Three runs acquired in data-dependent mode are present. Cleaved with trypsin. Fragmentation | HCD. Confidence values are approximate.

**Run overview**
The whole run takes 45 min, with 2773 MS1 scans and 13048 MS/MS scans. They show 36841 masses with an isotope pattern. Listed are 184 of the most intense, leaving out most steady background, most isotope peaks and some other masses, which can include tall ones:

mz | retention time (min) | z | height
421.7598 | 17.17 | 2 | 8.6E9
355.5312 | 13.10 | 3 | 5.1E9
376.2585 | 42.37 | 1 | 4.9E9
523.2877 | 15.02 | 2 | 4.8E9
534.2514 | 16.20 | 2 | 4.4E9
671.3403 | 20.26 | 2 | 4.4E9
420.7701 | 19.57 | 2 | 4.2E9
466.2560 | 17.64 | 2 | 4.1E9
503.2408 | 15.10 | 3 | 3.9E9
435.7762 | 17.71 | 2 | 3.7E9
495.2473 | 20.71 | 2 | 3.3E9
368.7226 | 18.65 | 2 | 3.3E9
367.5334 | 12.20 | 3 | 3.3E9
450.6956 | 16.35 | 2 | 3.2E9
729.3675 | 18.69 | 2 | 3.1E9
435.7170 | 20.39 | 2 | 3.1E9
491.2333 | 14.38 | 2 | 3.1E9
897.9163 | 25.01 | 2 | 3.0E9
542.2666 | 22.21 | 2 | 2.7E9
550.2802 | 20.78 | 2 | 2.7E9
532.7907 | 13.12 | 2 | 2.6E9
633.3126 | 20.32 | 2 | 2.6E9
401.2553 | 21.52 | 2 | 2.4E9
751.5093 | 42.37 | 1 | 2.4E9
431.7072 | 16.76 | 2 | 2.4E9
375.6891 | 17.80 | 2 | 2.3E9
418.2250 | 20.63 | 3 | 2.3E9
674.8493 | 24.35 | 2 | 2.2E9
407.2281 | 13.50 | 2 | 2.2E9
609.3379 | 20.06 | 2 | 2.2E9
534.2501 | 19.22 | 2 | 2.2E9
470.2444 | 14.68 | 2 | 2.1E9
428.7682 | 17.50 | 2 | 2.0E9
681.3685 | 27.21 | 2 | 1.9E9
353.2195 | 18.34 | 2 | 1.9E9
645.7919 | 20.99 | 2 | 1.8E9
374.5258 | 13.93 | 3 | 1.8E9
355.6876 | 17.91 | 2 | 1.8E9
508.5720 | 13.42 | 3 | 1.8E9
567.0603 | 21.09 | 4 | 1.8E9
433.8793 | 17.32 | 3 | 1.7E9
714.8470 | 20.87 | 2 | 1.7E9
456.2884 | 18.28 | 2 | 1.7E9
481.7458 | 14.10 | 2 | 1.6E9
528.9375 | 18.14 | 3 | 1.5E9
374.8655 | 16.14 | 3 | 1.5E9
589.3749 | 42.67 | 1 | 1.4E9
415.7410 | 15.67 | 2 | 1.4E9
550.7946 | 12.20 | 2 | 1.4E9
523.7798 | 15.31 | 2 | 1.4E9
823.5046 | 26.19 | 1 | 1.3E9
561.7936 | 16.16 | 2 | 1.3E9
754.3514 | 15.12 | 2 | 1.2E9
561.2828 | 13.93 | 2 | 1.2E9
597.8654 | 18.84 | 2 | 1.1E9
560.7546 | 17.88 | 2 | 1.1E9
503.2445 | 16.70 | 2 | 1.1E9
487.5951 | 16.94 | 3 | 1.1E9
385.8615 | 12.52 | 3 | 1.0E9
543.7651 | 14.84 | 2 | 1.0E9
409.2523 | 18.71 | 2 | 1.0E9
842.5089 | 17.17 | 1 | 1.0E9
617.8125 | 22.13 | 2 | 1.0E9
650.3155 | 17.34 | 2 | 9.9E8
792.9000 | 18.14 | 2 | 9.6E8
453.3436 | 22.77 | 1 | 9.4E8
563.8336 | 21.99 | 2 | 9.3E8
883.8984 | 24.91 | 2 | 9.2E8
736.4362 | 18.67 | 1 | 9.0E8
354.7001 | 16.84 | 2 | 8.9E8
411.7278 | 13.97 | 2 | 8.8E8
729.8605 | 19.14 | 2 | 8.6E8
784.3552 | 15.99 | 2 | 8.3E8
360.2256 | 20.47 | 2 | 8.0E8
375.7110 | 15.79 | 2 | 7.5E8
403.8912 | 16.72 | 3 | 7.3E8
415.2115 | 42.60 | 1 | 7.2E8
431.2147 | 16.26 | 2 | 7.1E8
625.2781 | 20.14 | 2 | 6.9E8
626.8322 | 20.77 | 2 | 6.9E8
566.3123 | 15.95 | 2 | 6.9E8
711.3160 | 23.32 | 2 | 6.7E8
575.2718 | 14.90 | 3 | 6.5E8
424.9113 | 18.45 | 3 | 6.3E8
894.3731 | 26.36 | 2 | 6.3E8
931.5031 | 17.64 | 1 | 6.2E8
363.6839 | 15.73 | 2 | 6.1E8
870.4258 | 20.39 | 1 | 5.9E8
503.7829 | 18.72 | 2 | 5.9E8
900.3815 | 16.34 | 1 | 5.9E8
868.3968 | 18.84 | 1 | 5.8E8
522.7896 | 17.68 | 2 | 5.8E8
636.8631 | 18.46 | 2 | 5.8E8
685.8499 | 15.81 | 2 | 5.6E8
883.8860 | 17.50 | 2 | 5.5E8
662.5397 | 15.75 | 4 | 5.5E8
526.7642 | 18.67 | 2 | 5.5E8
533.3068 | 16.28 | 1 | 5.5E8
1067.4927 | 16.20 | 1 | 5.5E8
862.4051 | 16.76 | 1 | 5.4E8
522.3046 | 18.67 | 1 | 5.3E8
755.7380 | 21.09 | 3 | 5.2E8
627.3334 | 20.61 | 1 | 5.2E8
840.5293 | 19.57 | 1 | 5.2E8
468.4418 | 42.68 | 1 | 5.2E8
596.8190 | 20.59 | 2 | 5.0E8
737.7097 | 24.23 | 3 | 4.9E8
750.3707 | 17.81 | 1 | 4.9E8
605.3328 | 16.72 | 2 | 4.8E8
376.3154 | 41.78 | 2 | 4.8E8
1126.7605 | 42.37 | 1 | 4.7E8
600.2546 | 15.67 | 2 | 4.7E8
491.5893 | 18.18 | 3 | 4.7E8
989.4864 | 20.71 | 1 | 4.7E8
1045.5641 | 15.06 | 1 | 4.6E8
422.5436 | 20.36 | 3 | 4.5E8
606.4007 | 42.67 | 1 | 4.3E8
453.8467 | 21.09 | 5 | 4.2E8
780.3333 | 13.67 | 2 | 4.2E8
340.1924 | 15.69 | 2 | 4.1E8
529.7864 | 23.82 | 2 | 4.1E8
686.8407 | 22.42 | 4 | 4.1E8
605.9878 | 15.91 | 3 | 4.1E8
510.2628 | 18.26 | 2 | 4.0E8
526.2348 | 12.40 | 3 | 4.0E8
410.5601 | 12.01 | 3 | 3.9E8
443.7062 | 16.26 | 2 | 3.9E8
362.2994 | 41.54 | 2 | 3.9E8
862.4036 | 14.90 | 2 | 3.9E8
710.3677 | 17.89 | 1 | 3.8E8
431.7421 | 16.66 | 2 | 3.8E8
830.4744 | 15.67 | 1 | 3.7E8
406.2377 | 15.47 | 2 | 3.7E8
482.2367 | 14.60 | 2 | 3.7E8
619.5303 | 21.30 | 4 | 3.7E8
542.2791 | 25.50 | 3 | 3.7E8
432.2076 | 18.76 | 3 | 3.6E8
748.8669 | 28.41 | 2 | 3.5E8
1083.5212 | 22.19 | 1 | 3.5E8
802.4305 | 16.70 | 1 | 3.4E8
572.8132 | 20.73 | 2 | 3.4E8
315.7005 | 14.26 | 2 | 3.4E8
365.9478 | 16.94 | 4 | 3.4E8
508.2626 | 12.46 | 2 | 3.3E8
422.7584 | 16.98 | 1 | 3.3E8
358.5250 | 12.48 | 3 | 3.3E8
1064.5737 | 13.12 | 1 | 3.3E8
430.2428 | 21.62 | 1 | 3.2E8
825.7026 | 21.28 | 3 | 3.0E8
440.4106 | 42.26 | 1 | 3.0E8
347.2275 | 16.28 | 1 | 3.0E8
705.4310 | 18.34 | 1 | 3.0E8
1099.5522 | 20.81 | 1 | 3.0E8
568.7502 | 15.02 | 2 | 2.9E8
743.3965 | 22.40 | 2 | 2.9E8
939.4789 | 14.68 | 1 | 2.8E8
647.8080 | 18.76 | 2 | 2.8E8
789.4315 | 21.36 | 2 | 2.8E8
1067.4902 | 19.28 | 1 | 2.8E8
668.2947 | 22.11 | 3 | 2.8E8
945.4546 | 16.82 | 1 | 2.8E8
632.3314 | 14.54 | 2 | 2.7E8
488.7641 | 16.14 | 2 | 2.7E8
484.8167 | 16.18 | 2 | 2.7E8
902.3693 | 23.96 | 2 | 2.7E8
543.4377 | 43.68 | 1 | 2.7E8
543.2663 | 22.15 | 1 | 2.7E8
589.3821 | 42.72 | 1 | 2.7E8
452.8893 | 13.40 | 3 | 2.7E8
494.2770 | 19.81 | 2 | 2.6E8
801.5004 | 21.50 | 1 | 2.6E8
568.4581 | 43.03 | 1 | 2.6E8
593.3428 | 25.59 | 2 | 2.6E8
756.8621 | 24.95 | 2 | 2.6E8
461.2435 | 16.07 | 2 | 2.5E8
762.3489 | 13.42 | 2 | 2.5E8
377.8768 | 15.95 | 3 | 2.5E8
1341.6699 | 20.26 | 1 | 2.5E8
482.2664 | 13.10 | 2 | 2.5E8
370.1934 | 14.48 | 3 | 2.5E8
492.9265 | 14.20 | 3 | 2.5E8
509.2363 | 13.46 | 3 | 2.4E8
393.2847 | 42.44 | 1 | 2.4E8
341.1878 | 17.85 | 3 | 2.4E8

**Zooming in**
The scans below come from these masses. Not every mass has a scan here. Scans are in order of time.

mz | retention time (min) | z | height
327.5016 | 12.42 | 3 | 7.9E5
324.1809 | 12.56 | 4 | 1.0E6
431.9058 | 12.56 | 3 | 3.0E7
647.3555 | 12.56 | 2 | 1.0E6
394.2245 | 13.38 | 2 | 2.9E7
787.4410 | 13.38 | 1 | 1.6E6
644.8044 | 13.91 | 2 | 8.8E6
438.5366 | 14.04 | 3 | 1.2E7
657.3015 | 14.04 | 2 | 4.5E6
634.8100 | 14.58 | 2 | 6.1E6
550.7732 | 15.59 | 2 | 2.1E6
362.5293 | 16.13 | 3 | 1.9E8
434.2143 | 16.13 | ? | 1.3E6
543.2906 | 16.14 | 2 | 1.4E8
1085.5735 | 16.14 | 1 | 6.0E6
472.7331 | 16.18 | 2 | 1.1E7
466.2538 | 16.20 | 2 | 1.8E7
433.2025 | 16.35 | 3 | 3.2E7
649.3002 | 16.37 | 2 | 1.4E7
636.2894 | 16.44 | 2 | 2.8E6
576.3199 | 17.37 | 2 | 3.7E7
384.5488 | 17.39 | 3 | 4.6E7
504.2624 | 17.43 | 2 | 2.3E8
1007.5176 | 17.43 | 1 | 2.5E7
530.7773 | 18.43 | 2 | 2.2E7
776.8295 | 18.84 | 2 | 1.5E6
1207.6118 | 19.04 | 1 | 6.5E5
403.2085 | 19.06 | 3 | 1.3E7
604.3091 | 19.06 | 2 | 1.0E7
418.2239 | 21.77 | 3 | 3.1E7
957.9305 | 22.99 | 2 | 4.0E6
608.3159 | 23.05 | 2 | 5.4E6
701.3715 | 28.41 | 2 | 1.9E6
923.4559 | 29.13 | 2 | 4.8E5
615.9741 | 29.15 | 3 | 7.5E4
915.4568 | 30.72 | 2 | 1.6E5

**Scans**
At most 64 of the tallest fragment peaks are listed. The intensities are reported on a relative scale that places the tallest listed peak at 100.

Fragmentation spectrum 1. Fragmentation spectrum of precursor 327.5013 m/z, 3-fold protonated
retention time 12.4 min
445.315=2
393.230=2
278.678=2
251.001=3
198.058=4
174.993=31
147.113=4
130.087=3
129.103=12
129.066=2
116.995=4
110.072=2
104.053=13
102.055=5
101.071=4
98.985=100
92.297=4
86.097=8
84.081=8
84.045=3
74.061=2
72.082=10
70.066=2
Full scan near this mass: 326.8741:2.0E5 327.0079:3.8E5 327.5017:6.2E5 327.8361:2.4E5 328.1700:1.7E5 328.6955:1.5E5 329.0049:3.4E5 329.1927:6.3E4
Peptide: M(+15.99)MGAEGLKK [likely] / MM(+15.99)GAEGLKK [unlikely]
Interpreted peaks (best match):
* 74.061 = y1^2
* 84.045 = imm(E-18)
* 84.081 = imm(K-17)
* 86.097 = imm(L/I)
* 102.055 = imm(E)
* 104.053 = imm(M)
* 129.103 = y1-18
* 130.087 = y1-17
* 147.113 = y1
* 278.678 = y5-18^2
* 445.315 = y4

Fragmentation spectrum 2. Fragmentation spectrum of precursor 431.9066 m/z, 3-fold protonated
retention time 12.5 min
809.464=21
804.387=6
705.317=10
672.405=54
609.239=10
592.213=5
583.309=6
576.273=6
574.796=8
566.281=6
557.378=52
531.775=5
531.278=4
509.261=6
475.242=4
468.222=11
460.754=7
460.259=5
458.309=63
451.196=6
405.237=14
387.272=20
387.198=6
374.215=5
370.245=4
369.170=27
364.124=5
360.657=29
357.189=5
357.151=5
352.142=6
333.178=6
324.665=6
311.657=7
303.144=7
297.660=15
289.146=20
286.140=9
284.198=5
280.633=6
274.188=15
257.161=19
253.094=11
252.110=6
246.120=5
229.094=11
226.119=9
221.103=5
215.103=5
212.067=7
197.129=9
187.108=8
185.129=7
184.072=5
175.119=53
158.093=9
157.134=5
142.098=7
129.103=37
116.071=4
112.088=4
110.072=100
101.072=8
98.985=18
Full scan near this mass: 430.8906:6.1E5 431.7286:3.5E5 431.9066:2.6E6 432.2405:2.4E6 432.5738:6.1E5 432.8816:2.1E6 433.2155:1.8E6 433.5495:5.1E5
Peptide: KNNQHDVAIVR [confident]
Interpreted peaks:
* 101.072 = imm(Q)
* 110.072 = imm(H)
* 112.088 = imm(R-17)
* 157.134 = AI-28 internal
* 158.093 = y1-17
* 175.119 = y1
* 185.129 = AI internal
* 187.108 = DV-28 internal
* 215.103 = DV internal
* 226.119 = b2-17
* 229.094 = NN internal
* 253.094 = HD internal
* 257.161 = y2-17
* 274.188 = y2
* 284.198 = VAI internal
* 286.140 = DVA internal
* 303.144 = b5-17^2
* 311.657 = b5^2
* 357.151 = NNQ internal
* 357.189 = b3
* 360.657 = b6-17^2
* 369.170 = b6^2
* 370.245 = y3-17
* 387.272 = y3
* 405.237 = y7^2
* 458.309 = y4
* 460.259 = y8-18^2
* 460.754 = y8-17^2
* 468.222 = b4-17
* 557.378 = y5
* 574.796 = y10-17^2
* 583.309 = y10^2
* 672.405 = y6
* 809.464 = y7

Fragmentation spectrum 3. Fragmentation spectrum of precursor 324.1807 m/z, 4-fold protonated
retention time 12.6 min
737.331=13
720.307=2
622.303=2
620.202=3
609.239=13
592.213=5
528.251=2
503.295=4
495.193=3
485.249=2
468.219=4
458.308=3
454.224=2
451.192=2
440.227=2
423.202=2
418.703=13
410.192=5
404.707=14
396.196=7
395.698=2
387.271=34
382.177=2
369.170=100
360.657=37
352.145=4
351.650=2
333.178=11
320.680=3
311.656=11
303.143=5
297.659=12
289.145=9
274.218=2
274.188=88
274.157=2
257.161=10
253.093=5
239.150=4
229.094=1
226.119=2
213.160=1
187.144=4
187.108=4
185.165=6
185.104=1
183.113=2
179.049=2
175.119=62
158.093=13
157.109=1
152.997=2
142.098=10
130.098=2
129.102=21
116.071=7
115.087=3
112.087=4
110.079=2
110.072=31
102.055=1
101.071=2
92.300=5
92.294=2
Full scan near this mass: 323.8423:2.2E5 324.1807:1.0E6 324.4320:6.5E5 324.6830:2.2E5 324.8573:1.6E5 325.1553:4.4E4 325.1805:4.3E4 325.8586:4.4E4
The same neutral mass as scan 2, at another charge and at about the same time. Recurring here: scan 2's b5^2, b6^2, y1, y2, y3 and y4.
Peptide: KNNQHDVAIVR [confident]
Interpreted peaks:
* 101.071 = imm(Q)
* 110.072 = imm(H)
* 112.087 = imm(R-17)
* 157.109 = y1-18
* 158.093 = y1-17
* 175.119 = y1
* 185.165 = IV-28 internal
* 213.160 = IV internal
* 226.119 = b2-17
* 229.094 = NN internal
* 253.093 = HD internal
* 257.161 = y2-17
* 274.188 = y2
* 303.143 = b5-17^2
* 311.656 = b5^2
* 360.657 = b6-17^2
* 369.170 = b6^2
* 387.271 = y3
* 410.192 = b7-17^2
* 418.703 = b7^2
* 423.202 = HDVA internal
* 454.224 = b8^2
* 458.308 = y4
* 468.219 = b4-17
* 485.249 = b4
* 495.193 = NQHD internal
* 622.303 = b5
* 720.307 = b6-17
* 737.331 = b6

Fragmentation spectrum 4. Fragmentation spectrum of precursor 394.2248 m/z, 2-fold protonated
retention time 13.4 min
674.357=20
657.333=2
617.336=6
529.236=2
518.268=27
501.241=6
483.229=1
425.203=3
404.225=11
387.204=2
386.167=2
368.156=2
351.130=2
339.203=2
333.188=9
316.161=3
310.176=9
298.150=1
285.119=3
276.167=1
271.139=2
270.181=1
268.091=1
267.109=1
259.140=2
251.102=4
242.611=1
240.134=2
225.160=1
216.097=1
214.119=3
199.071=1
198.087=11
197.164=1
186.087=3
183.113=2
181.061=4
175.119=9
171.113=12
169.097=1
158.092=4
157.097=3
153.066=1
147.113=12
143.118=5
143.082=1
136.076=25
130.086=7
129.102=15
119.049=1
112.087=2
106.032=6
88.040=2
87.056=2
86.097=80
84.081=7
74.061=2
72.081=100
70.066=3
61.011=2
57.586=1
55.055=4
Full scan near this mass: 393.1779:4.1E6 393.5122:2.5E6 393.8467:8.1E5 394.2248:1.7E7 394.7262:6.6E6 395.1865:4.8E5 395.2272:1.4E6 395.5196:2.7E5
Peptide: LGVNAGTR [confident]
Interpreted peaks:
* 72.081 = imm(V)
* 74.061 = imm(T)
* 86.097 = imm(L/I)
* 87.056 = imm(N)
* 112.087 = imm(R-17)
* 129.102 = GV-28 internal
* 143.118 = a2
* 157.097 = GV internal
* 158.092 = y1-17
* 171.113 = b2
* 175.119 = y1
* 186.087 = NA internal
* 214.119 = VN internal
* 259.140 = y2-17
* 270.181 = b3
* 271.139 = GVN internal
* 276.167 = y2
* 316.161 = y3-17
* 333.188 = y3
* 404.225 = y4
* 501.241 = y5-17
* 518.268 = y5
* 617.336 = y6
* 657.333 = y7-17
* 674.357 = y7

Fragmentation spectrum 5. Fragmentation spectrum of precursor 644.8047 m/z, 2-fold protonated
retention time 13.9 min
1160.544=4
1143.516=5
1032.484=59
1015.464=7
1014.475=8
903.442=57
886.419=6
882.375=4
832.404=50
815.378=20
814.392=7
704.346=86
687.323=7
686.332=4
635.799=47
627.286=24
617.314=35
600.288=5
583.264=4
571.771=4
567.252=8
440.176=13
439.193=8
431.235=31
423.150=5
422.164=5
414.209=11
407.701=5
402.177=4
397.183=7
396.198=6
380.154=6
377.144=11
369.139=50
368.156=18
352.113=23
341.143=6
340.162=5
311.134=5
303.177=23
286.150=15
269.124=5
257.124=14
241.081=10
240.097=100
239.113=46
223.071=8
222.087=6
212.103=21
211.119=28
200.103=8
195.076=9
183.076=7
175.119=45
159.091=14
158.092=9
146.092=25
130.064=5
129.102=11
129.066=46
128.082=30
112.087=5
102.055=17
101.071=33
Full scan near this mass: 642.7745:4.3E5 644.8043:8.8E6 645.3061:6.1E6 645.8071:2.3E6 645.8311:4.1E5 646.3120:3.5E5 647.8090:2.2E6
Peptide: QQEAQSWQQR [confident]
Interpreted peaks:
* 101.071 = a1
* 102.055 = imm(E)
* 112.087 = imm(R-17)
* 158.092 = y1-17
* 159.091 = imm(W)
* 175.119 = y1
* 200.103 = AQ internal
* 239.113 = b2-18
* 240.097 = b2-17
* 257.124 = b2
* 286.150 = y2-17
* 303.177 = y2
* 368.156 = b3-18
* 369.139 = b3-17
* 402.177 = QSW internal
* 407.701 = y6-18^2
* 414.209 = y3-17
* 431.235 = y3
* 439.193 = b4-18
* 440.176 = b4-17
* 567.252 = b5-18
* 571.771 = y9-18^2
* 600.288 = y4-17
* 617.314 = y4
* 635.799 = p-18^2
* 686.332 = y5-18
* 687.323 = y5-17
* 704.346 = y5
* 814.392 = y6-18
* 815.378 = y6-17
* 832.404 = y6
* 886.419 = y7-17
* 903.442 = y7
* 1014.475 = y8-18
* 1015.464 = y8-17
* 1032.484 = y8
* 1143.516 = y9-17
* 1160.544 = y9

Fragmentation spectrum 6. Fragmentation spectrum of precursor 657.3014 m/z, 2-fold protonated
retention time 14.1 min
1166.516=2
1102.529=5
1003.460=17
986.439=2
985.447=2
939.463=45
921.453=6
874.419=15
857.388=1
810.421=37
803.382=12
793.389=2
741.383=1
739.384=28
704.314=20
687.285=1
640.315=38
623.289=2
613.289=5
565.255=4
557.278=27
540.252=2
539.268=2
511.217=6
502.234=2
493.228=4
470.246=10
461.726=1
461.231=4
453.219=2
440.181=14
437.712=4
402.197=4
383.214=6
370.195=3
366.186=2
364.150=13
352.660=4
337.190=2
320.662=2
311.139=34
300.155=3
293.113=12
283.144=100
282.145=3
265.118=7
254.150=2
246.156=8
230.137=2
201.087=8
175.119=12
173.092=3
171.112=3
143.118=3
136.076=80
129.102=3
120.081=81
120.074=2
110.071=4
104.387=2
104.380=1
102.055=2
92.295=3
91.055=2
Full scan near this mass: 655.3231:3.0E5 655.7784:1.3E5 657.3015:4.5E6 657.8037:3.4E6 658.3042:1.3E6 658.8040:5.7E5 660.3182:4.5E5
Peptide: FYEAVM(+15.99)SSHAR [confident]
Interpreted peaks:
* 102.055 = imm(E)
* 110.071 = imm(H)
* 120.081 = imm(F)
* 136.076 = imm(Y)
* 143.118 = AV-28 internal
* 171.112 = AV internal
* 173.092 = EA-28 internal
* 175.119 = y1
* 201.087 = EA internal
* 246.156 = y2
* 265.118 = YE-28 internal
* 282.145 = EAV-18 internal
* 283.144 = a2
* 293.113 = YE internal
* 300.155 = EAV internal
* 311.139 = b2
* 320.662 = y6-64^2
* 352.660 = y6^2
* 364.150 = YEA internal
* 366.186 = y3-17
* 370.195 = y7-64^2
* 383.214 = y3
* 402.197 = y7^2
* 437.712 = y8^2
* 440.181 = b3
* 453.219 = y4-17
* 470.246 = y4
* 493.228 = y9-18^2
* 502.234 = y9^2
* 511.217 = b4
* 539.268 = y5-18
* 540.252 = y5-17
* 557.278 = y5
* 640.315 = y6-64
* 687.285 = y6-17
* 704.314 = y6
* 739.384 = y7-64
* 803.382 = y7
* 810.421 = y8-64
* 857.388 = y8-17
* 874.419 = y8
* 939.463 = y9-64
* 985.447 = y9-18
* 986.439 = y9-17
* 1003.460 = y9
* 1102.529 = y10-64
* 1166.516 = y10

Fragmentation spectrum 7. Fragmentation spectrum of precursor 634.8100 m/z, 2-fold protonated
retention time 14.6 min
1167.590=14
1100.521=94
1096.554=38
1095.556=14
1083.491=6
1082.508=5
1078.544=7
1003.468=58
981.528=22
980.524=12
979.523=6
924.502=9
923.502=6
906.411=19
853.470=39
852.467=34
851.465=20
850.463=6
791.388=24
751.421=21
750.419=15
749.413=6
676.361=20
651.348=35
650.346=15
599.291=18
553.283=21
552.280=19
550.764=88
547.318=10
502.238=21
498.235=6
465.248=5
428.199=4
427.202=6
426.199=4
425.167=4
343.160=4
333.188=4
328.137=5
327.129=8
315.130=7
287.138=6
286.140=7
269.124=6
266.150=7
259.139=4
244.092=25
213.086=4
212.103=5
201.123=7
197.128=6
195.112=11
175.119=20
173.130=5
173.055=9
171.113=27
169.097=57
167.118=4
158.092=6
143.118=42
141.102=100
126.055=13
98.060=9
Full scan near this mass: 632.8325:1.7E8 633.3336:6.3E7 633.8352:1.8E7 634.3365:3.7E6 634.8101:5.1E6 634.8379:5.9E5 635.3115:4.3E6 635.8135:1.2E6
Peptide: APPPDDETLASR [confident]
Interpreted peaks:
* 141.102 = a2
* 158.092 = y1-17
* 167.118 = PP-28 internal
* 169.097 = b2
* 175.119 = y1
* 195.112 = PP internal
* 213.086 = PD internal
* 266.150 = b3
* 333.188 = y3
* 425.167 = PPDD internal
* 502.238 = y9^2
* 547.318 = y5
* 550.764 = y10^2
* 599.291 = y11^2
* 676.361 = y6
* 791.388 = y7
* 906.411 = y8
* 1003.468 = y9
* 1082.508 = y10-18
* 1083.491 = y10-17
* 1100.521 = y10

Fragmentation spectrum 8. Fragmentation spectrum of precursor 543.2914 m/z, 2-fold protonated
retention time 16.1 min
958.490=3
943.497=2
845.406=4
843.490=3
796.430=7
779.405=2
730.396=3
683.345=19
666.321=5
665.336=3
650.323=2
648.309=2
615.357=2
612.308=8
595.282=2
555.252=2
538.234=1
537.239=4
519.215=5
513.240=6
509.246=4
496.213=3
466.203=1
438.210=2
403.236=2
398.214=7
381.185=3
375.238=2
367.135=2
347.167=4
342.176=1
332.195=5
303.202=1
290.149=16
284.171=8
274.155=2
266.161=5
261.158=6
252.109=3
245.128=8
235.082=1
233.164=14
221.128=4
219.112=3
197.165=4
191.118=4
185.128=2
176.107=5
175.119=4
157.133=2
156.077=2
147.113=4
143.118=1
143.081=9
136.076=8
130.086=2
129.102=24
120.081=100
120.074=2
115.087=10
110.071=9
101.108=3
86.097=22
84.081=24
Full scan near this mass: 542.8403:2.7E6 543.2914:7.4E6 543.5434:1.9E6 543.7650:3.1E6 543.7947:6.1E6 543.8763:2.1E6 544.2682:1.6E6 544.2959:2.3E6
Peptide: AAFLAVDNHK [confident]
Interpreted peaks:
* 84.081 = imm(K-17)
* 86.097 = imm(L/I)
* 101.108 = imm(K)
* 110.071 = imm(H)
* 115.087 = a2
* 120.081 = imm(F)
* 129.102 = y1-18
* 130.086 = y1-17
* 143.081 = b2
* 147.113 = y1
* 157.133 = LA-28 internal
* 185.128 = LA internal
* 191.118 = AF-28 internal
* 219.112 = AF internal
* 233.164 = FL-28 internal
* 252.109 = NH internal
* 261.158 = FL internal
* 266.161 = y2-18
* 284.171 = y2
* 290.149 = b3
* 332.195 = AFL internal
* 342.176 = y6^2
* 367.135 = DNH internal
* 375.238 = a4
* 381.185 = y3-17
* 398.214 = y3
* 403.236 = b4
* 466.203 = VDNH internal
* 496.213 = y4-17
* 513.240 = y4
* 595.282 = y5-17
* 612.308 = y5
* 665.336 = y6-18
* 666.321 = y6-17
* 683.345 = y6
* 779.405 = y7-17
* 796.430 = y7
* 943.497 = y8

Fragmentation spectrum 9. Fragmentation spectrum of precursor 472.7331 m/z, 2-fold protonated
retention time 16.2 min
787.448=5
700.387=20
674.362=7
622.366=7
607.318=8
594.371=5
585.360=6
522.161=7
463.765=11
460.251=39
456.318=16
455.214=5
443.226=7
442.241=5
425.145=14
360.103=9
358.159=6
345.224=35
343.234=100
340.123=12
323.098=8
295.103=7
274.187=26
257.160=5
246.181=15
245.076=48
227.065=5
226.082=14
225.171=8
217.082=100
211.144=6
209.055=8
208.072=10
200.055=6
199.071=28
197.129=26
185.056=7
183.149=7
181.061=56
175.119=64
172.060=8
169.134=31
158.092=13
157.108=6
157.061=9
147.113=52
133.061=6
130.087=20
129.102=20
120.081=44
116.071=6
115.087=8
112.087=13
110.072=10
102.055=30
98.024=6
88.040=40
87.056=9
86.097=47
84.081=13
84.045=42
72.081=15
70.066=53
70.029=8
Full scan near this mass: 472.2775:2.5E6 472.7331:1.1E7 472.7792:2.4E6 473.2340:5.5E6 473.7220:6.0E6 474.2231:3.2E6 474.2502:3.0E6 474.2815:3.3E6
Peptide: DEDELPVK [confident]
Interpreted peaks:
* 70.066 = imm(P)
* 72.081 = imm(V)
* 84.045 = imm(E-18)
* 84.081 = imm(K-17)
* 86.097 = imm(L/I)
* 88.040 = a1
* 102.055 = imm(E)
* 129.102 = y1-18
* 130.087 = y1-17
* 147.113 = y1
* 169.134 = PV-28 internal
* 183.149 = LP-28 internal
* 197.129 = PV internal
* 211.144 = LP internal
* 217.082 = a2
* 227.065 = b2-18
* 245.076 = b2
* 246.181 = y2
* 343.234 = y3
* 358.159 = DEL internal
* 360.103 = b3
* 455.214 = DELP internal
* 456.318 = y4
* 585.360 = y5
* 700.387 = y6

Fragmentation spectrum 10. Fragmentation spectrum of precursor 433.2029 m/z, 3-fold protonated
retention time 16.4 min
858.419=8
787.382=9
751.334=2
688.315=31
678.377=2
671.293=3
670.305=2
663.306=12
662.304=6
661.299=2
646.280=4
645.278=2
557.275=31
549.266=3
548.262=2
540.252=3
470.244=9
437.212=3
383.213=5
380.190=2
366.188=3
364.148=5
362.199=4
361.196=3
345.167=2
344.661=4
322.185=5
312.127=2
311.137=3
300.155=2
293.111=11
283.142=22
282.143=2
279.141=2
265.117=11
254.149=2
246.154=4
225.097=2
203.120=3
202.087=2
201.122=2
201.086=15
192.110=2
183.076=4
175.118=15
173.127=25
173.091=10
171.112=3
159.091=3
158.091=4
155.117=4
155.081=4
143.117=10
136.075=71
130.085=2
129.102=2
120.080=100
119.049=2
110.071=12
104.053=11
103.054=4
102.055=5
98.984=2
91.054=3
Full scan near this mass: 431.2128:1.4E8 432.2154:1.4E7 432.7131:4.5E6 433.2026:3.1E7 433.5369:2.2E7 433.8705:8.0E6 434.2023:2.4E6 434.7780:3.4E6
Against scan 6, this peptide measures about 16.00 Da lighter. The peaks in common include that scan's b2, y1, y2, y3, y4 and y5. Moved by the same mass, divided by the ion's charge: scan 6's y6 to 688.315, y6^2 to 344.661, y7 to 787.382, y8 to 858.419.
Peptide: FYEAVMSSHAR [confident]
Interpreted peaks:
* 102.055 = imm(E)
* 104.053 = imm(M)
* 110.071 = imm(H)
* 120.080 = imm(F)
* 136.075 = imm(Y)
* 143.117 = AV-28 internal
* 158.091 = y1-17
* 171.112 = AV internal
* 173.091 = EA-28 internal
* 175.118 = y1
* 183.076 = EA-18 internal
* 192.110 = y3^2
* 201.086 = EA internal
* 225.097 = SH internal
* 246.154 = y2
* 265.117 = YE-28 internal
* 279.141 = y5^2
* 282.143 = EAV-18 internal
* 283.142 = a2
* 293.111 = YE internal
* 300.155 = EAV internal
* 311.137 = b2
* 312.127 = SSH internal
* 344.661 = y6^2
* 364.148 = YEA internal
* 366.188 = y3-17
* 383.213 = y3
* 470.244 = y4
* 540.252 = y5-17
* 557.275 = y5
* 670.305 = y6-18
* 671.293 = y6-17
* 688.315 = y6
* 787.382 = y7
* 858.419 = y8

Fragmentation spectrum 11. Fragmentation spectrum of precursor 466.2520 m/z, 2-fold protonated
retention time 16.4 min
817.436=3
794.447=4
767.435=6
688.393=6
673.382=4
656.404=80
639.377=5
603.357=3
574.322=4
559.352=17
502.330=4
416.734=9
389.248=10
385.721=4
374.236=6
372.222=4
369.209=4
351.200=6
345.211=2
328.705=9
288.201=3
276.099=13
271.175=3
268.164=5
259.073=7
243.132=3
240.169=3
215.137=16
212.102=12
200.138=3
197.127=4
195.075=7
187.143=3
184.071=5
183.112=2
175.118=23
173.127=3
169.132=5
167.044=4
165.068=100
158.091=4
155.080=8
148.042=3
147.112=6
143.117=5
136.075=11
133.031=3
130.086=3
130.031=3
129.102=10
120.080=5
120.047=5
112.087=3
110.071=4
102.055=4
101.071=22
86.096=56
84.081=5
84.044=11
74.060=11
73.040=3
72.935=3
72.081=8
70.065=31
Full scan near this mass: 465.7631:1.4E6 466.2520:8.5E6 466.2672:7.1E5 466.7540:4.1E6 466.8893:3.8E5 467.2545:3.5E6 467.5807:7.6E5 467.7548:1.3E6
Peptide: M(+15.99)QPGITLR [probable]
Interpreted peaks:
* 70.065 = imm(P)
* 74.060 = imm(T)
* 84.044 = imm(Q-17)
* 86.096 = imm(L/I)
* 101.071 = imm(Q)
* 112.087 = imm(R-17)
* 120.047 = a1
* 155.080 = PG internal
* 158.091 = y1-17
* 175.118 = y1
* 187.143 = IT-28 internal
* 197.127 = IT-18 internal
* 212.102 = b2-64
* 215.137 = IT internal
* 259.073 = b2-17
* 268.164 = PGI internal
* 271.175 = y2-17
* 276.099 = b2
* 288.201 = y2
* 328.705 = y6^2
* 369.209 = PGIT internal
* 372.222 = y3-17
* 389.248 = y3
* 502.330 = y4
* 559.352 = y5
* 639.377 = y6-17
* 656.404 = y6
* 767.435 = y7-17

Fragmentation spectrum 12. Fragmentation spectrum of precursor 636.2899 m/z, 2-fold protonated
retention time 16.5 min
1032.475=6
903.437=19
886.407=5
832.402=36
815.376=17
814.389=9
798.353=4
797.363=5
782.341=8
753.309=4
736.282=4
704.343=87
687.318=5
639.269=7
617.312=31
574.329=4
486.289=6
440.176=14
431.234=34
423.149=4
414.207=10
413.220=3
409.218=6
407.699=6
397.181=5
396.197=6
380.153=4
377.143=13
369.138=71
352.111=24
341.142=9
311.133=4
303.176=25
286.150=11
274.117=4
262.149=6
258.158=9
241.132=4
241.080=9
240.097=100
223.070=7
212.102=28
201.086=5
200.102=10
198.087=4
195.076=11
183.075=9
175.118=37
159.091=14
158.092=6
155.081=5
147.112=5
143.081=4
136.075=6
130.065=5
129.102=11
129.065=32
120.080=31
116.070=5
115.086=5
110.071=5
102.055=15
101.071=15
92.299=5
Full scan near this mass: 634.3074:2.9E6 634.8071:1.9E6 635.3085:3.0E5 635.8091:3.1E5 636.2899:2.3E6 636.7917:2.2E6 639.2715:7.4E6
Relative to scan 5, this peptide measures about 17.03 Da lighter. Recurring here: scan 5's y1, y2, y3, y4, y5, y6, y7 and y8. Shifted by that mass: that scan's b2 to 240.097.
Peptide: (-17.03)-QQEAQSWQQR [confident]
Interpreted peaks:
* 101.071 = imm(Q)
* 102.055 = imm(E)
* 158.092 = y1-17
* 159.091 = imm(W)
* 175.118 = y1
* 183.075 = EA-18 internal
* 200.102 = AQ internal
* 201.086 = EA internal
* 212.102 = a2
* 223.070 = b2-17
* 240.097 = b2
* 274.117 = SW internal
* 286.150 = y2-17
* 303.176 = y2
* 341.142 = a3
* 352.111 = b3-17
* 369.138 = b3
* 407.699 = y6-18^2
* 413.220 = y3-18
* 414.207 = y3-17
* 423.149 = b4-17
* 431.234 = y3
* 440.176 = b4
* 617.312 = y4
* 687.318 = y5-17
* 704.343 = y5
* 814.389 = y6-18
* 815.376 = y6-17
* 832.402 = y6
* 886.407 = y7-17
* 903.437 = y7
* 1032.475 = y8

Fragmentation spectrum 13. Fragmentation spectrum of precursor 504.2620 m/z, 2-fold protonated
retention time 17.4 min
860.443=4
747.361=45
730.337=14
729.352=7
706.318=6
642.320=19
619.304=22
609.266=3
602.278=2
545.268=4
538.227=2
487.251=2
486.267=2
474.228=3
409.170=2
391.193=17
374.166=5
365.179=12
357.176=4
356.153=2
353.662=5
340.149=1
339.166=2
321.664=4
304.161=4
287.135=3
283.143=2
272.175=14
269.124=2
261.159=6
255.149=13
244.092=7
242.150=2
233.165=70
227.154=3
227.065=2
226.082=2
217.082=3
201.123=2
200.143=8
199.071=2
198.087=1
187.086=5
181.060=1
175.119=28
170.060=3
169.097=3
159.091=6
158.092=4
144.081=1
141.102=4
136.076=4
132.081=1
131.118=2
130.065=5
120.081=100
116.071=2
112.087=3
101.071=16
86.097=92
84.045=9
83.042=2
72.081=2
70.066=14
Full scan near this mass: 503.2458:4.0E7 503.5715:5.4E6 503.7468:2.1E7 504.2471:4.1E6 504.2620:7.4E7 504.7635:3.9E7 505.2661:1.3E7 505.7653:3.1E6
Peptide: FIQDLSER [confident]
Interpreted peaks:
* 84.045 = imm(E-18)
* 86.097 = imm(L/I)
* 101.071 = imm(Q)
* 112.087 = imm(R-17)
* 120.081 = imm(F)
* 158.092 = y1-17
* 175.119 = y1
* 199.071 = SE-18 internal
* 201.123 = LS internal
* 217.082 = SE internal
* 233.165 = a2
* 242.150 = IQ internal
* 244.092 = QD internal
* 261.159 = b2
* 287.135 = y2-17
* 304.161 = y2
* 357.176 = IQD internal
* 365.179 = y6-18^2
* 374.166 = y3-17
* 391.193 = y3
* 486.267 = y4-18
* 487.251 = y4-17
* 602.278 = y5-17
* 619.304 = y5
* 729.352 = y6-18
* 730.337 = y6-17
* 747.361 = y6
* 860.443 = y7

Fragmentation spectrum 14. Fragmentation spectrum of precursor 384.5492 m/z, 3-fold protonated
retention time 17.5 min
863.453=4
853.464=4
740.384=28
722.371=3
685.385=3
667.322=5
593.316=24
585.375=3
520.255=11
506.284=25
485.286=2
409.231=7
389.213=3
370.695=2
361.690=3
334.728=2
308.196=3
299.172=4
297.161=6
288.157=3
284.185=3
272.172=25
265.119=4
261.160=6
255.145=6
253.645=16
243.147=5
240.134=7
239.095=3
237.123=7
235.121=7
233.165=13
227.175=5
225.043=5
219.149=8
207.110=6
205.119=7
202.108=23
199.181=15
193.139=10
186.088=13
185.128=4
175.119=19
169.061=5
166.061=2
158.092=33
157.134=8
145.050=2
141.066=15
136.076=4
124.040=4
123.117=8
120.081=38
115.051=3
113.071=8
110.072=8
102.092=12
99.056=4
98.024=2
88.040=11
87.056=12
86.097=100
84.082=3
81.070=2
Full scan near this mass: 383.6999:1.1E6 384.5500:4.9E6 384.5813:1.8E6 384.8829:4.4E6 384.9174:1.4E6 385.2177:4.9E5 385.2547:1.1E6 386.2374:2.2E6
Peptide: NAIIFSPHPR [confident]
Interpreted peaks:
* 86.097 = imm(L/I)
* 87.056 = a1
* 110.072 = imm(H)
* 120.081 = imm(F)
* 157.134 = AI-28 internal
* 158.092 = a2
* 169.061 = b2-17
* 175.119 = y1
* 185.128 = AI internal
* 186.088 = b2
* 199.181 = II-28 internal
* 205.119 = y3^2
* 227.175 = II internal
* 233.165 = IF-28 internal
* 253.645 = y4^2
* 255.145 = y2-17
* 261.160 = IF internal
* 272.172 = y2
* 288.157 = y5-18^2
* 297.161 = y5^2
* 299.172 = b3
* 361.690 = y6-18^2
* 370.695 = y6^2
* 409.231 = y3
* 506.284 = y4
* 593.316 = y5
* 722.371 = y6-18
* 740.384 = y6
* 853.464 = y7

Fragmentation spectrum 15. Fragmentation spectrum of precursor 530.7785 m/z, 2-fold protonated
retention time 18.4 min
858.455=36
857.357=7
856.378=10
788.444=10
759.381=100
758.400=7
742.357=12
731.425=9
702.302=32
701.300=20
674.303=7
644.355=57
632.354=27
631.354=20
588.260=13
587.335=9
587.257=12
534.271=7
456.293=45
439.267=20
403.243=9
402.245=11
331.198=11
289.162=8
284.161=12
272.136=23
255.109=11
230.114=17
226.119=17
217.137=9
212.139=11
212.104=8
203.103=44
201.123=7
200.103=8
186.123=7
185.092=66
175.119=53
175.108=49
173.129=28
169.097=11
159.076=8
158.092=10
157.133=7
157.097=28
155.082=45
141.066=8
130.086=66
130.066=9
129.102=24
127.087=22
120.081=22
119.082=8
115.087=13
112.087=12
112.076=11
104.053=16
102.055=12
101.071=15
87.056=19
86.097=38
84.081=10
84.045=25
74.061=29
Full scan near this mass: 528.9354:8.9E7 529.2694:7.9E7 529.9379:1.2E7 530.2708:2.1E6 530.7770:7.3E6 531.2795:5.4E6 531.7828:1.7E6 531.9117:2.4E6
Peptide: TTVN(+0.98)GMPALR [confident]
Interpreted peaks:
* 74.061 = a1
* 86.097 = imm(L/I)
* 104.053 = imm(M)
* 112.087 = imm(R-17)
* 158.092 = y1-17
* 169.097 = PA internal
* 173.129 = TV-28 internal
* 175.108 = a2
* 175.119 = y1
* 185.092 = b2-18
* 201.123 = TV internal
* 203.103 = b2
* 284.161 = b3-18
* 439.267 = y4-17
* 456.293 = y4
* 587.335 = y5
* 644.355 = y6
* 742.357 = y7-17
* 759.381 = y7
* 858.455 = y8

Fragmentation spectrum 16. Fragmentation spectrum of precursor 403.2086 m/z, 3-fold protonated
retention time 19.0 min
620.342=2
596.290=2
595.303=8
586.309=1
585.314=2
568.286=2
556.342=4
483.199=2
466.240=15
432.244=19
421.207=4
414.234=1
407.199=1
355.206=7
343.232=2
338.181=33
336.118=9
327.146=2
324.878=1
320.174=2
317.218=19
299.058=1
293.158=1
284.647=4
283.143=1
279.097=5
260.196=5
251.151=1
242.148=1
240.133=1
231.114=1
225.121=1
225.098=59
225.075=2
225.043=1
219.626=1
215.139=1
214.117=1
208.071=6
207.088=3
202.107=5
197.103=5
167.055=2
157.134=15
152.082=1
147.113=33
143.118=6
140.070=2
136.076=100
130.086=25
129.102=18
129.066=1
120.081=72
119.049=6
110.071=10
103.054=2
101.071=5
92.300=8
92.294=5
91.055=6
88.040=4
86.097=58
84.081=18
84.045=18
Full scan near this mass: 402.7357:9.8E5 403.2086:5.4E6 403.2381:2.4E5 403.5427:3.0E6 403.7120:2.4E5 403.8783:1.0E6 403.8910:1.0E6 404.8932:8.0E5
Peptide: SHIQFYDGIK [confident]
Interpreted peaks:
* 84.045 = imm(Q-17)
* 84.081 = imm(K-17)
* 86.097 = imm(L/I)
* 88.040 = imm(D)
* 101.071 = imm(Q)
* 110.071 = imm(H)
* 120.081 = imm(F)
* 129.102 = y1-18
* 130.086 = y1-17
* 136.076 = imm(Y)
* 147.113 = y1
* 197.103 = a2
* 207.088 = b2-18
* 225.098 = b2
* 242.148 = IQ internal
* 251.151 = HI internal
* 260.196 = y2
* 279.097 = YD internal
* 317.218 = y3
* 320.174 = b3-18
* 336.118 = YDG internal
* 338.181 = b3
* 414.234 = y4-18
* 432.244 = y4
* 466.240 = b4
* 595.303 = y5

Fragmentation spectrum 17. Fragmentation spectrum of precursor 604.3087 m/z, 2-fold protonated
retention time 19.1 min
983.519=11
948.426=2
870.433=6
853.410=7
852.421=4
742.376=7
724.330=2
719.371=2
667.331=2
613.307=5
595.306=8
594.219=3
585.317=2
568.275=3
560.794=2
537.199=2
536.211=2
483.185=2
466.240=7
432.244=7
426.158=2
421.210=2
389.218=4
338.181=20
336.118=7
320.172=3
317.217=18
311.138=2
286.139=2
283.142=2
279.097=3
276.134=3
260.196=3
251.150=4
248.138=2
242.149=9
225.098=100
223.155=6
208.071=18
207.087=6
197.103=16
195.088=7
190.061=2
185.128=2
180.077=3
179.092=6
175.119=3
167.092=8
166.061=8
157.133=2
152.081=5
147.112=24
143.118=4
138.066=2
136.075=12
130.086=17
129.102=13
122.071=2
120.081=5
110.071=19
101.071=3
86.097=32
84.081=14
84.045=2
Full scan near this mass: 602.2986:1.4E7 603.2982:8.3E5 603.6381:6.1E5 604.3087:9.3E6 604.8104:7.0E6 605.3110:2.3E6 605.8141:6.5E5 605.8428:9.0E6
The same neutral mass as scan 16, at another charge and at about the same time. Recurring here: scan 16's b2, b3, b4, y1, y2, y3, y4 and y5.
Peptide: SHIQFYDGIK [confident]
Interpreted peaks:
* 84.045 = imm(Q-17)
* 84.081 = imm(K-17)
* 86.097 = imm(L/I)
* 101.071 = imm(Q)
* 110.071 = imm(H)
* 120.081 = imm(F)
* 129.102 = y1-18
* 130.086 = y1-17
* 136.075 = imm(Y)
* 147.112 = y1
* 197.103 = a2
* 207.087 = b2-18
* 223.155 = HI-28 internal
* 225.098 = b2
* 242.149 = IQ internal
* 248.138 = QF-28 internal
* 251.150 = HI internal
* 260.196 = y2
* 276.134 = QF internal
* 279.097 = YD internal
* 283.142 = FY-28 internal
* 286.139 = DGI internal
* 311.138 = FY internal
* 317.217 = y3
* 320.172 = b3-18
* 336.118 = YDG internal
* 338.181 = b3
* 389.218 = IQF internal
* 432.244 = y4
* 466.240 = b4
* 483.185 = FYDG internal
* 560.794 = y9^2
* 585.317 = a5
* 595.306 = y5
* 613.307 = b5
* 742.376 = y6
* 852.421 = y7-18
* 853.410 = y7-17
* 870.433 = y7
* 948.426 = b8
* 983.519 = y8

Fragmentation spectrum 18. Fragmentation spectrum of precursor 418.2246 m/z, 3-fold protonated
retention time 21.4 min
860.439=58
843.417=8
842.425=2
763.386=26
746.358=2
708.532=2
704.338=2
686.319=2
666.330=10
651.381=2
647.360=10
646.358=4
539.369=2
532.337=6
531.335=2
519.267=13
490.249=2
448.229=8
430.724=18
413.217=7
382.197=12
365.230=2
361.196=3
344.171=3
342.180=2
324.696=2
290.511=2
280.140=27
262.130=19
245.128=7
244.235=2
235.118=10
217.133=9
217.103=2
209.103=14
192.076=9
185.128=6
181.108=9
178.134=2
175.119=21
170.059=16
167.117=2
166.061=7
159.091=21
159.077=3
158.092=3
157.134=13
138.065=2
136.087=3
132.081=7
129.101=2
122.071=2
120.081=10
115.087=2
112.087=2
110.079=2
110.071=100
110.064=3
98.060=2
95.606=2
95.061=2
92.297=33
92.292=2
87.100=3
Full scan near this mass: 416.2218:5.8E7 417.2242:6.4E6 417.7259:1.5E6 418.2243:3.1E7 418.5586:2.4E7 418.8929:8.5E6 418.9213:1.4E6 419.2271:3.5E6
Peptide: LAAHPPFASWR [confident]
Interpreted peaks:
* 110.071 = imm(H)
* 112.087 = imm(R-17)
* 120.081 = imm(F)
* 157.134 = a2
* 158.092 = y1-17
* 159.077 = AS internal
* 159.091 = imm(W)
* 167.117 = b2-18
* 175.119 = y1
* 181.108 = AH-28 internal
* 185.128 = b2
* 209.103 = AH internal
* 217.133 = PF-28 internal
* 235.118 = HP internal
* 245.128 = PF internal
* 280.140 = AAH internal
* 342.180 = PPF internal
* 344.171 = y2-17
* 361.196 = y2
* 382.197 = y6^2
* 413.217 = PPFA internal
* 430.724 = y7^2
* 448.229 = y3
* 490.249 = y8-18^2
* 519.267 = y4
* 666.330 = y5
* 746.358 = y6-17
* 763.386 = y6
* 842.425 = y7-18
* 843.417 = y7-17
* 860.439 = y7

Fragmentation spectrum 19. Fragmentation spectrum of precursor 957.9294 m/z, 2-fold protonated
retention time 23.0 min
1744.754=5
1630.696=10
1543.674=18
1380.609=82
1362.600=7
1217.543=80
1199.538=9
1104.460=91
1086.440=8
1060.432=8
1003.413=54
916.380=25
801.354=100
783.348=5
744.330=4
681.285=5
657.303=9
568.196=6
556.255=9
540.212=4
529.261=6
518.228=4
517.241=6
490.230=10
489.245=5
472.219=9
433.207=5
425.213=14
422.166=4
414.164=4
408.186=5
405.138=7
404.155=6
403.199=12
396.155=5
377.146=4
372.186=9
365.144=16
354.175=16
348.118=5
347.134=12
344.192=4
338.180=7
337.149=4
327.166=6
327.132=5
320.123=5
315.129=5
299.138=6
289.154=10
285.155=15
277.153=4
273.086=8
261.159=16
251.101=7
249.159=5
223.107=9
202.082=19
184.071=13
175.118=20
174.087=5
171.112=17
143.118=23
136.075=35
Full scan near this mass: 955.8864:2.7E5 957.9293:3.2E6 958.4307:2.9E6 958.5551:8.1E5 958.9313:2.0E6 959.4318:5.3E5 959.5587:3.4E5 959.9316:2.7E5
Peptide: GINSYYLTSDGSTMSYR [confident]
Interpreted peaks:
* 136.075 = imm(Y)
* 143.118 = a2
* 171.112 = b2
* 174.087 = NS-28 internal
* 175.118 = y1
* 184.071 = NS-18 internal
* 202.082 = NS internal
* 223.107 = SY-28 internal
* 249.159 = YL-28 internal
* 251.101 = SY internal
* 277.153 = YL internal
* 285.155 = b3
* 299.138 = YY-28 internal
* 327.132 = YY internal
* 338.180 = y2
* 344.192 = a4
* 347.134 = NSY-18 internal
* 354.175 = b4-18
* 365.144 = NSY internal
* 372.186 = b4
* 377.146 = GSTM internal
* 396.155 = SYY-18 internal
* 408.186 = y3-17
* 414.164 = SYY internal
* 425.213 = y3
* 517.241 = b5-18
* 518.228 = b5-17
* 556.255 = y4
* 657.303 = y5
* 681.285 = b6-17
* 744.330 = y6
* 783.348 = y7-18
* 801.354 = y7
* 916.380 = y8
* 1003.413 = y9
* 1086.440 = y10-18
* 1104.460 = y10
* 1199.538 = y11-18
* 1217.543 = y11
* 1362.600 = y12-18
* 1380.609 = y12
* 1543.674 = y13
* 1630.696 = y14
* 1744.754 = y15

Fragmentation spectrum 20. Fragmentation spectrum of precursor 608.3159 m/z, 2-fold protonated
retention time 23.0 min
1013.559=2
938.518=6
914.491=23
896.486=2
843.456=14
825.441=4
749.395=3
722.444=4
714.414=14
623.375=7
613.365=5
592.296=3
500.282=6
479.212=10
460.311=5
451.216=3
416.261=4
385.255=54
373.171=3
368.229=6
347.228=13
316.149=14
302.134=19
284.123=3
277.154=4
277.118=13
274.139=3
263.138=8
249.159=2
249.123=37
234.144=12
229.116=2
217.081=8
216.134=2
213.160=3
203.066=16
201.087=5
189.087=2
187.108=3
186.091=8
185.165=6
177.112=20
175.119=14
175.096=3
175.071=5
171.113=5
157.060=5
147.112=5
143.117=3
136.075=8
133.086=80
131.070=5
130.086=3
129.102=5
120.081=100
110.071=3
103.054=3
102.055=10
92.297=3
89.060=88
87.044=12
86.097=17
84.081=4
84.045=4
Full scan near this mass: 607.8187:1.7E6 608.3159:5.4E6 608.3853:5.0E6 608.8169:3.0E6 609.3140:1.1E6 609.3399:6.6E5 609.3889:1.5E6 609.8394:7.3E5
Peptide: SDVAETLDPLR [confident]
Interpreted peaks:
* 84.045 = imm(E-18)
* 86.097 = imm(L/I)
* 102.055 = imm(E)
* 175.071 = a2
* 175.119 = y1
* 203.066 = b2
* 274.139 = a3
* 284.123 = b3-18
* 302.134 = b3
* 368.229 = y3-17
* 373.171 = b4
* 385.255 = y3
* 500.282 = y4
* 613.365 = y5
* 714.414 = y6
* 825.441 = y7-18
* 843.456 = y7
* 896.486 = y8-18
* 914.491 = y8
* 1013.559 = y9
Probably co-isolated: FESEVYILSK/2 at m/z 607.82, with y1 147.112, y2 234.144, b2 277.118, y3 347.228, y4 460.311, y5 623.375, y6 722.444, y8 938.518

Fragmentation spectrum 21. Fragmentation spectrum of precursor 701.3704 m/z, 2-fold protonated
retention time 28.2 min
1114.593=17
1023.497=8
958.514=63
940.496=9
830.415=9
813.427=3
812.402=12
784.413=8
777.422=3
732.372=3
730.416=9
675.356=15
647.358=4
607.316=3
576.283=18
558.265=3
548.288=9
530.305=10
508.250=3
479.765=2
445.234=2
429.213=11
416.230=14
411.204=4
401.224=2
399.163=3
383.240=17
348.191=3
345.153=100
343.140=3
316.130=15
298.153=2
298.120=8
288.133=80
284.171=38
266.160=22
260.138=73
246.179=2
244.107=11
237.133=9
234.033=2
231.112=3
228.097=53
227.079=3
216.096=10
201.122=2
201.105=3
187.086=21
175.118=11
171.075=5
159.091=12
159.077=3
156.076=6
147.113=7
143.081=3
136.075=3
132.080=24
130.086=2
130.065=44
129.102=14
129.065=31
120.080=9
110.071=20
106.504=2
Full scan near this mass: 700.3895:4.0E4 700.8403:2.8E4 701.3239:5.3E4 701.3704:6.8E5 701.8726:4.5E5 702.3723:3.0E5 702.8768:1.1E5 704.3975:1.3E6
Peptide: TWGVPMSLFVHK [confident]
Interpreted peaks:
* 110.071 = imm(H)
* 120.080 = imm(F)
* 129.102 = y1-18
* 130.086 = y1-17
* 147.113 = y1
* 159.091 = imm(W)
* 201.122 = SL internal
* 237.133 = VH internal
* 244.107 = WG internal
* 260.138 = a2
* 266.160 = y2-18
* 284.171 = y2
* 288.133 = b2
* 298.120 = PMS-18 internal
* 316.130 = PMS internal
* 345.153 = b3
* 348.191 = SLF internal
* 383.240 = y3
* 429.213 = PMSL internal
* 479.765 = y8^2
* 530.305 = y4
* 576.283 = PMSLF internal
* 730.416 = y6
* 940.496 = y8-18
* 958.514 = y8
* 1114.593 = y10

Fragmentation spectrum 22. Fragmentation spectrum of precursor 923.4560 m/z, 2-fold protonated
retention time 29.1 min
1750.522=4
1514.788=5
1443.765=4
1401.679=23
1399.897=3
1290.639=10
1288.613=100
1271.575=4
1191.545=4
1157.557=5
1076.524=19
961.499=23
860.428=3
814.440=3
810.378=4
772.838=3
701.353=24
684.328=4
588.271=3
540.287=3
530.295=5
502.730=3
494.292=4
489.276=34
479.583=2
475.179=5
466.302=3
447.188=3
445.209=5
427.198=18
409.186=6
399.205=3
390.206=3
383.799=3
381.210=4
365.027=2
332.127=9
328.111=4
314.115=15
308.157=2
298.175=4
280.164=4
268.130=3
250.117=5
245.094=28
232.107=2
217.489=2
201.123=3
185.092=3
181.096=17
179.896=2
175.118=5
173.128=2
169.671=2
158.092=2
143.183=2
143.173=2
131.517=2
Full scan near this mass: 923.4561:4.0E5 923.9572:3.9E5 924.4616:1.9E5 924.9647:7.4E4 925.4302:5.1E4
Peptide: M(+15.99)PSLLPDDFIPDVNTR [confident]
Interpreted peaks:
* 158.092 = y1-17
* 173.128 = SL-28 internal
* 175.118 = y1
* 181.096 = b2-64
* 185.092 = PS internal
* 201.123 = SL internal
* 245.094 = b2
* 268.130 = b3-64
* 280.164 = PSL-18 internal
* 298.175 = PSL internal
* 314.115 = b3-18
* 328.111 = PDD internal
* 332.127 = b3
* 381.210 = b4-64
* 390.206 = y3
* 427.198 = b4-18
* 445.209 = b4
* 475.179 = PDDF internal
* 489.276 = y4
* 494.292 = b5-64
* 540.287 = b5-18
* 684.328 = y6-17
* 701.353 = y6
* 814.440 = y7
* 961.499 = y8
* 1076.524 = y9
* 1191.545 = y10
* 1271.575 = y11-17
* 1288.613 = y11
* 1401.679 = y12
* 1514.788 = y13

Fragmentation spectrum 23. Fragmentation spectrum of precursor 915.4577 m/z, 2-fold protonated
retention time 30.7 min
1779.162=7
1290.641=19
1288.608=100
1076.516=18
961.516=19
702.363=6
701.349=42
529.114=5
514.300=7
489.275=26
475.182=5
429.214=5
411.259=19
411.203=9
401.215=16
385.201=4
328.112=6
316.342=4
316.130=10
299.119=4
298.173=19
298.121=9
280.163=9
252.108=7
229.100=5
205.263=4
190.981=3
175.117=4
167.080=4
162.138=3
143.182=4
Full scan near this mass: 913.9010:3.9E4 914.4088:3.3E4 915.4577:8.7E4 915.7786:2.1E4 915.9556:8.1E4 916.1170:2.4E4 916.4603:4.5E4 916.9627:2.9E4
Relative to scan 22, the neutral mass is about 16.00 Da lighter. Recurring here: scan 22's y1, y4, y6, y8, y9 and y11. Moved by the same mass: scan 22's b2 to 229.100, b3 to 316.130, b4 to 429.214.
Peptide: MPSLLPDDFIPDVNTR [confident]
Interpreted peaks:
* 175.117 = y1
* 229.100 = b2
* 280.163 = PSL-18 internal
* 298.121 = b3-18
* 298.173 = PSL internal
* 316.130 = b3
* 328.112 = PDD internal
* 411.203 = b4-18
* 411.259 = PSLL internal
* 429.214 = b4
* 475.182 = PDDF internal
* 489.275 = y4
* 701.349 = y6
* 961.516 = y8
* 1076.516 = y9
* 1288.608 = y11

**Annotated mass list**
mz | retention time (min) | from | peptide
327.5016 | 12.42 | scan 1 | M(+15.99)MGAEGLKK (site uncertain)
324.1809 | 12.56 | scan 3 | KNNQHDVAIVR
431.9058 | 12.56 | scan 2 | KNNQHDVAIVR
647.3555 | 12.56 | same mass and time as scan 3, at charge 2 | KNNQHDVAIVR
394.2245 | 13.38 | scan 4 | LGVNAGTR
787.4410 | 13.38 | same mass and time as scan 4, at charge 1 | LGVNAGTR
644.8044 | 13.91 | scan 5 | QQEAQSWQQR
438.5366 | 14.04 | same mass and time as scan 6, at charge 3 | FYEAVM(+15.99)SSHAR
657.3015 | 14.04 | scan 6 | FYEAVM(+15.99)SSHAR
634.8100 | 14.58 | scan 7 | APPPDDETLASR
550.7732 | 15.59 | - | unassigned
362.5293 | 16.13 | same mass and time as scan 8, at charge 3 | AAFLAVDNHK
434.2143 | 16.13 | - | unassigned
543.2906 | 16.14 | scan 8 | AAFLAVDNHK
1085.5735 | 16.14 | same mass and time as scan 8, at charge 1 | AAFLAVDNHK
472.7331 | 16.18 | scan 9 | DEDELPVK
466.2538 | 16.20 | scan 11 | M(+15.99)QPGITLR
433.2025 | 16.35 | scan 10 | FYEAVMSSHAR
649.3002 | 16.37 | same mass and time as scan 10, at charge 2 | FYEAVMSSHAR
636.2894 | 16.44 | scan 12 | (-17.03)-QQEAQSWQQR
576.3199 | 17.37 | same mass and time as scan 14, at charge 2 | NAIIFSPHPR
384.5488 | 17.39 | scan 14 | NAIIFSPHPR
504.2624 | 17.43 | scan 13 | FIQDLSER
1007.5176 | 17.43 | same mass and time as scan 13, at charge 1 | FIQDLSER
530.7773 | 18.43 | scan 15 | TTVN(+0.98)GMPALR
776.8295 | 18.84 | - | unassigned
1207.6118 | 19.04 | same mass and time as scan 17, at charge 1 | SHIQFYDGIK
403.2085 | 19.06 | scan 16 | SHIQFYDGIK
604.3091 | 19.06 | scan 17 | SHIQFYDGIK
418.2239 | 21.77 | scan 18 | LAAHPPFASWR
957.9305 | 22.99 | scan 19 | GINSYYLTSDGSTMSYR
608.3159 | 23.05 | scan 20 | SDVAETLDPLR
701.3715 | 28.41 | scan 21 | TWGVPMSLFVHK
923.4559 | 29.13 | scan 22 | M(+15.99)PSLLPDDFIPDVNTR
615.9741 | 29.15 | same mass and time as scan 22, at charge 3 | M(+15.99)PSLLPDDFIPDVNTR
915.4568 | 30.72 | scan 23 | MPSLLPDDFIPDVNTR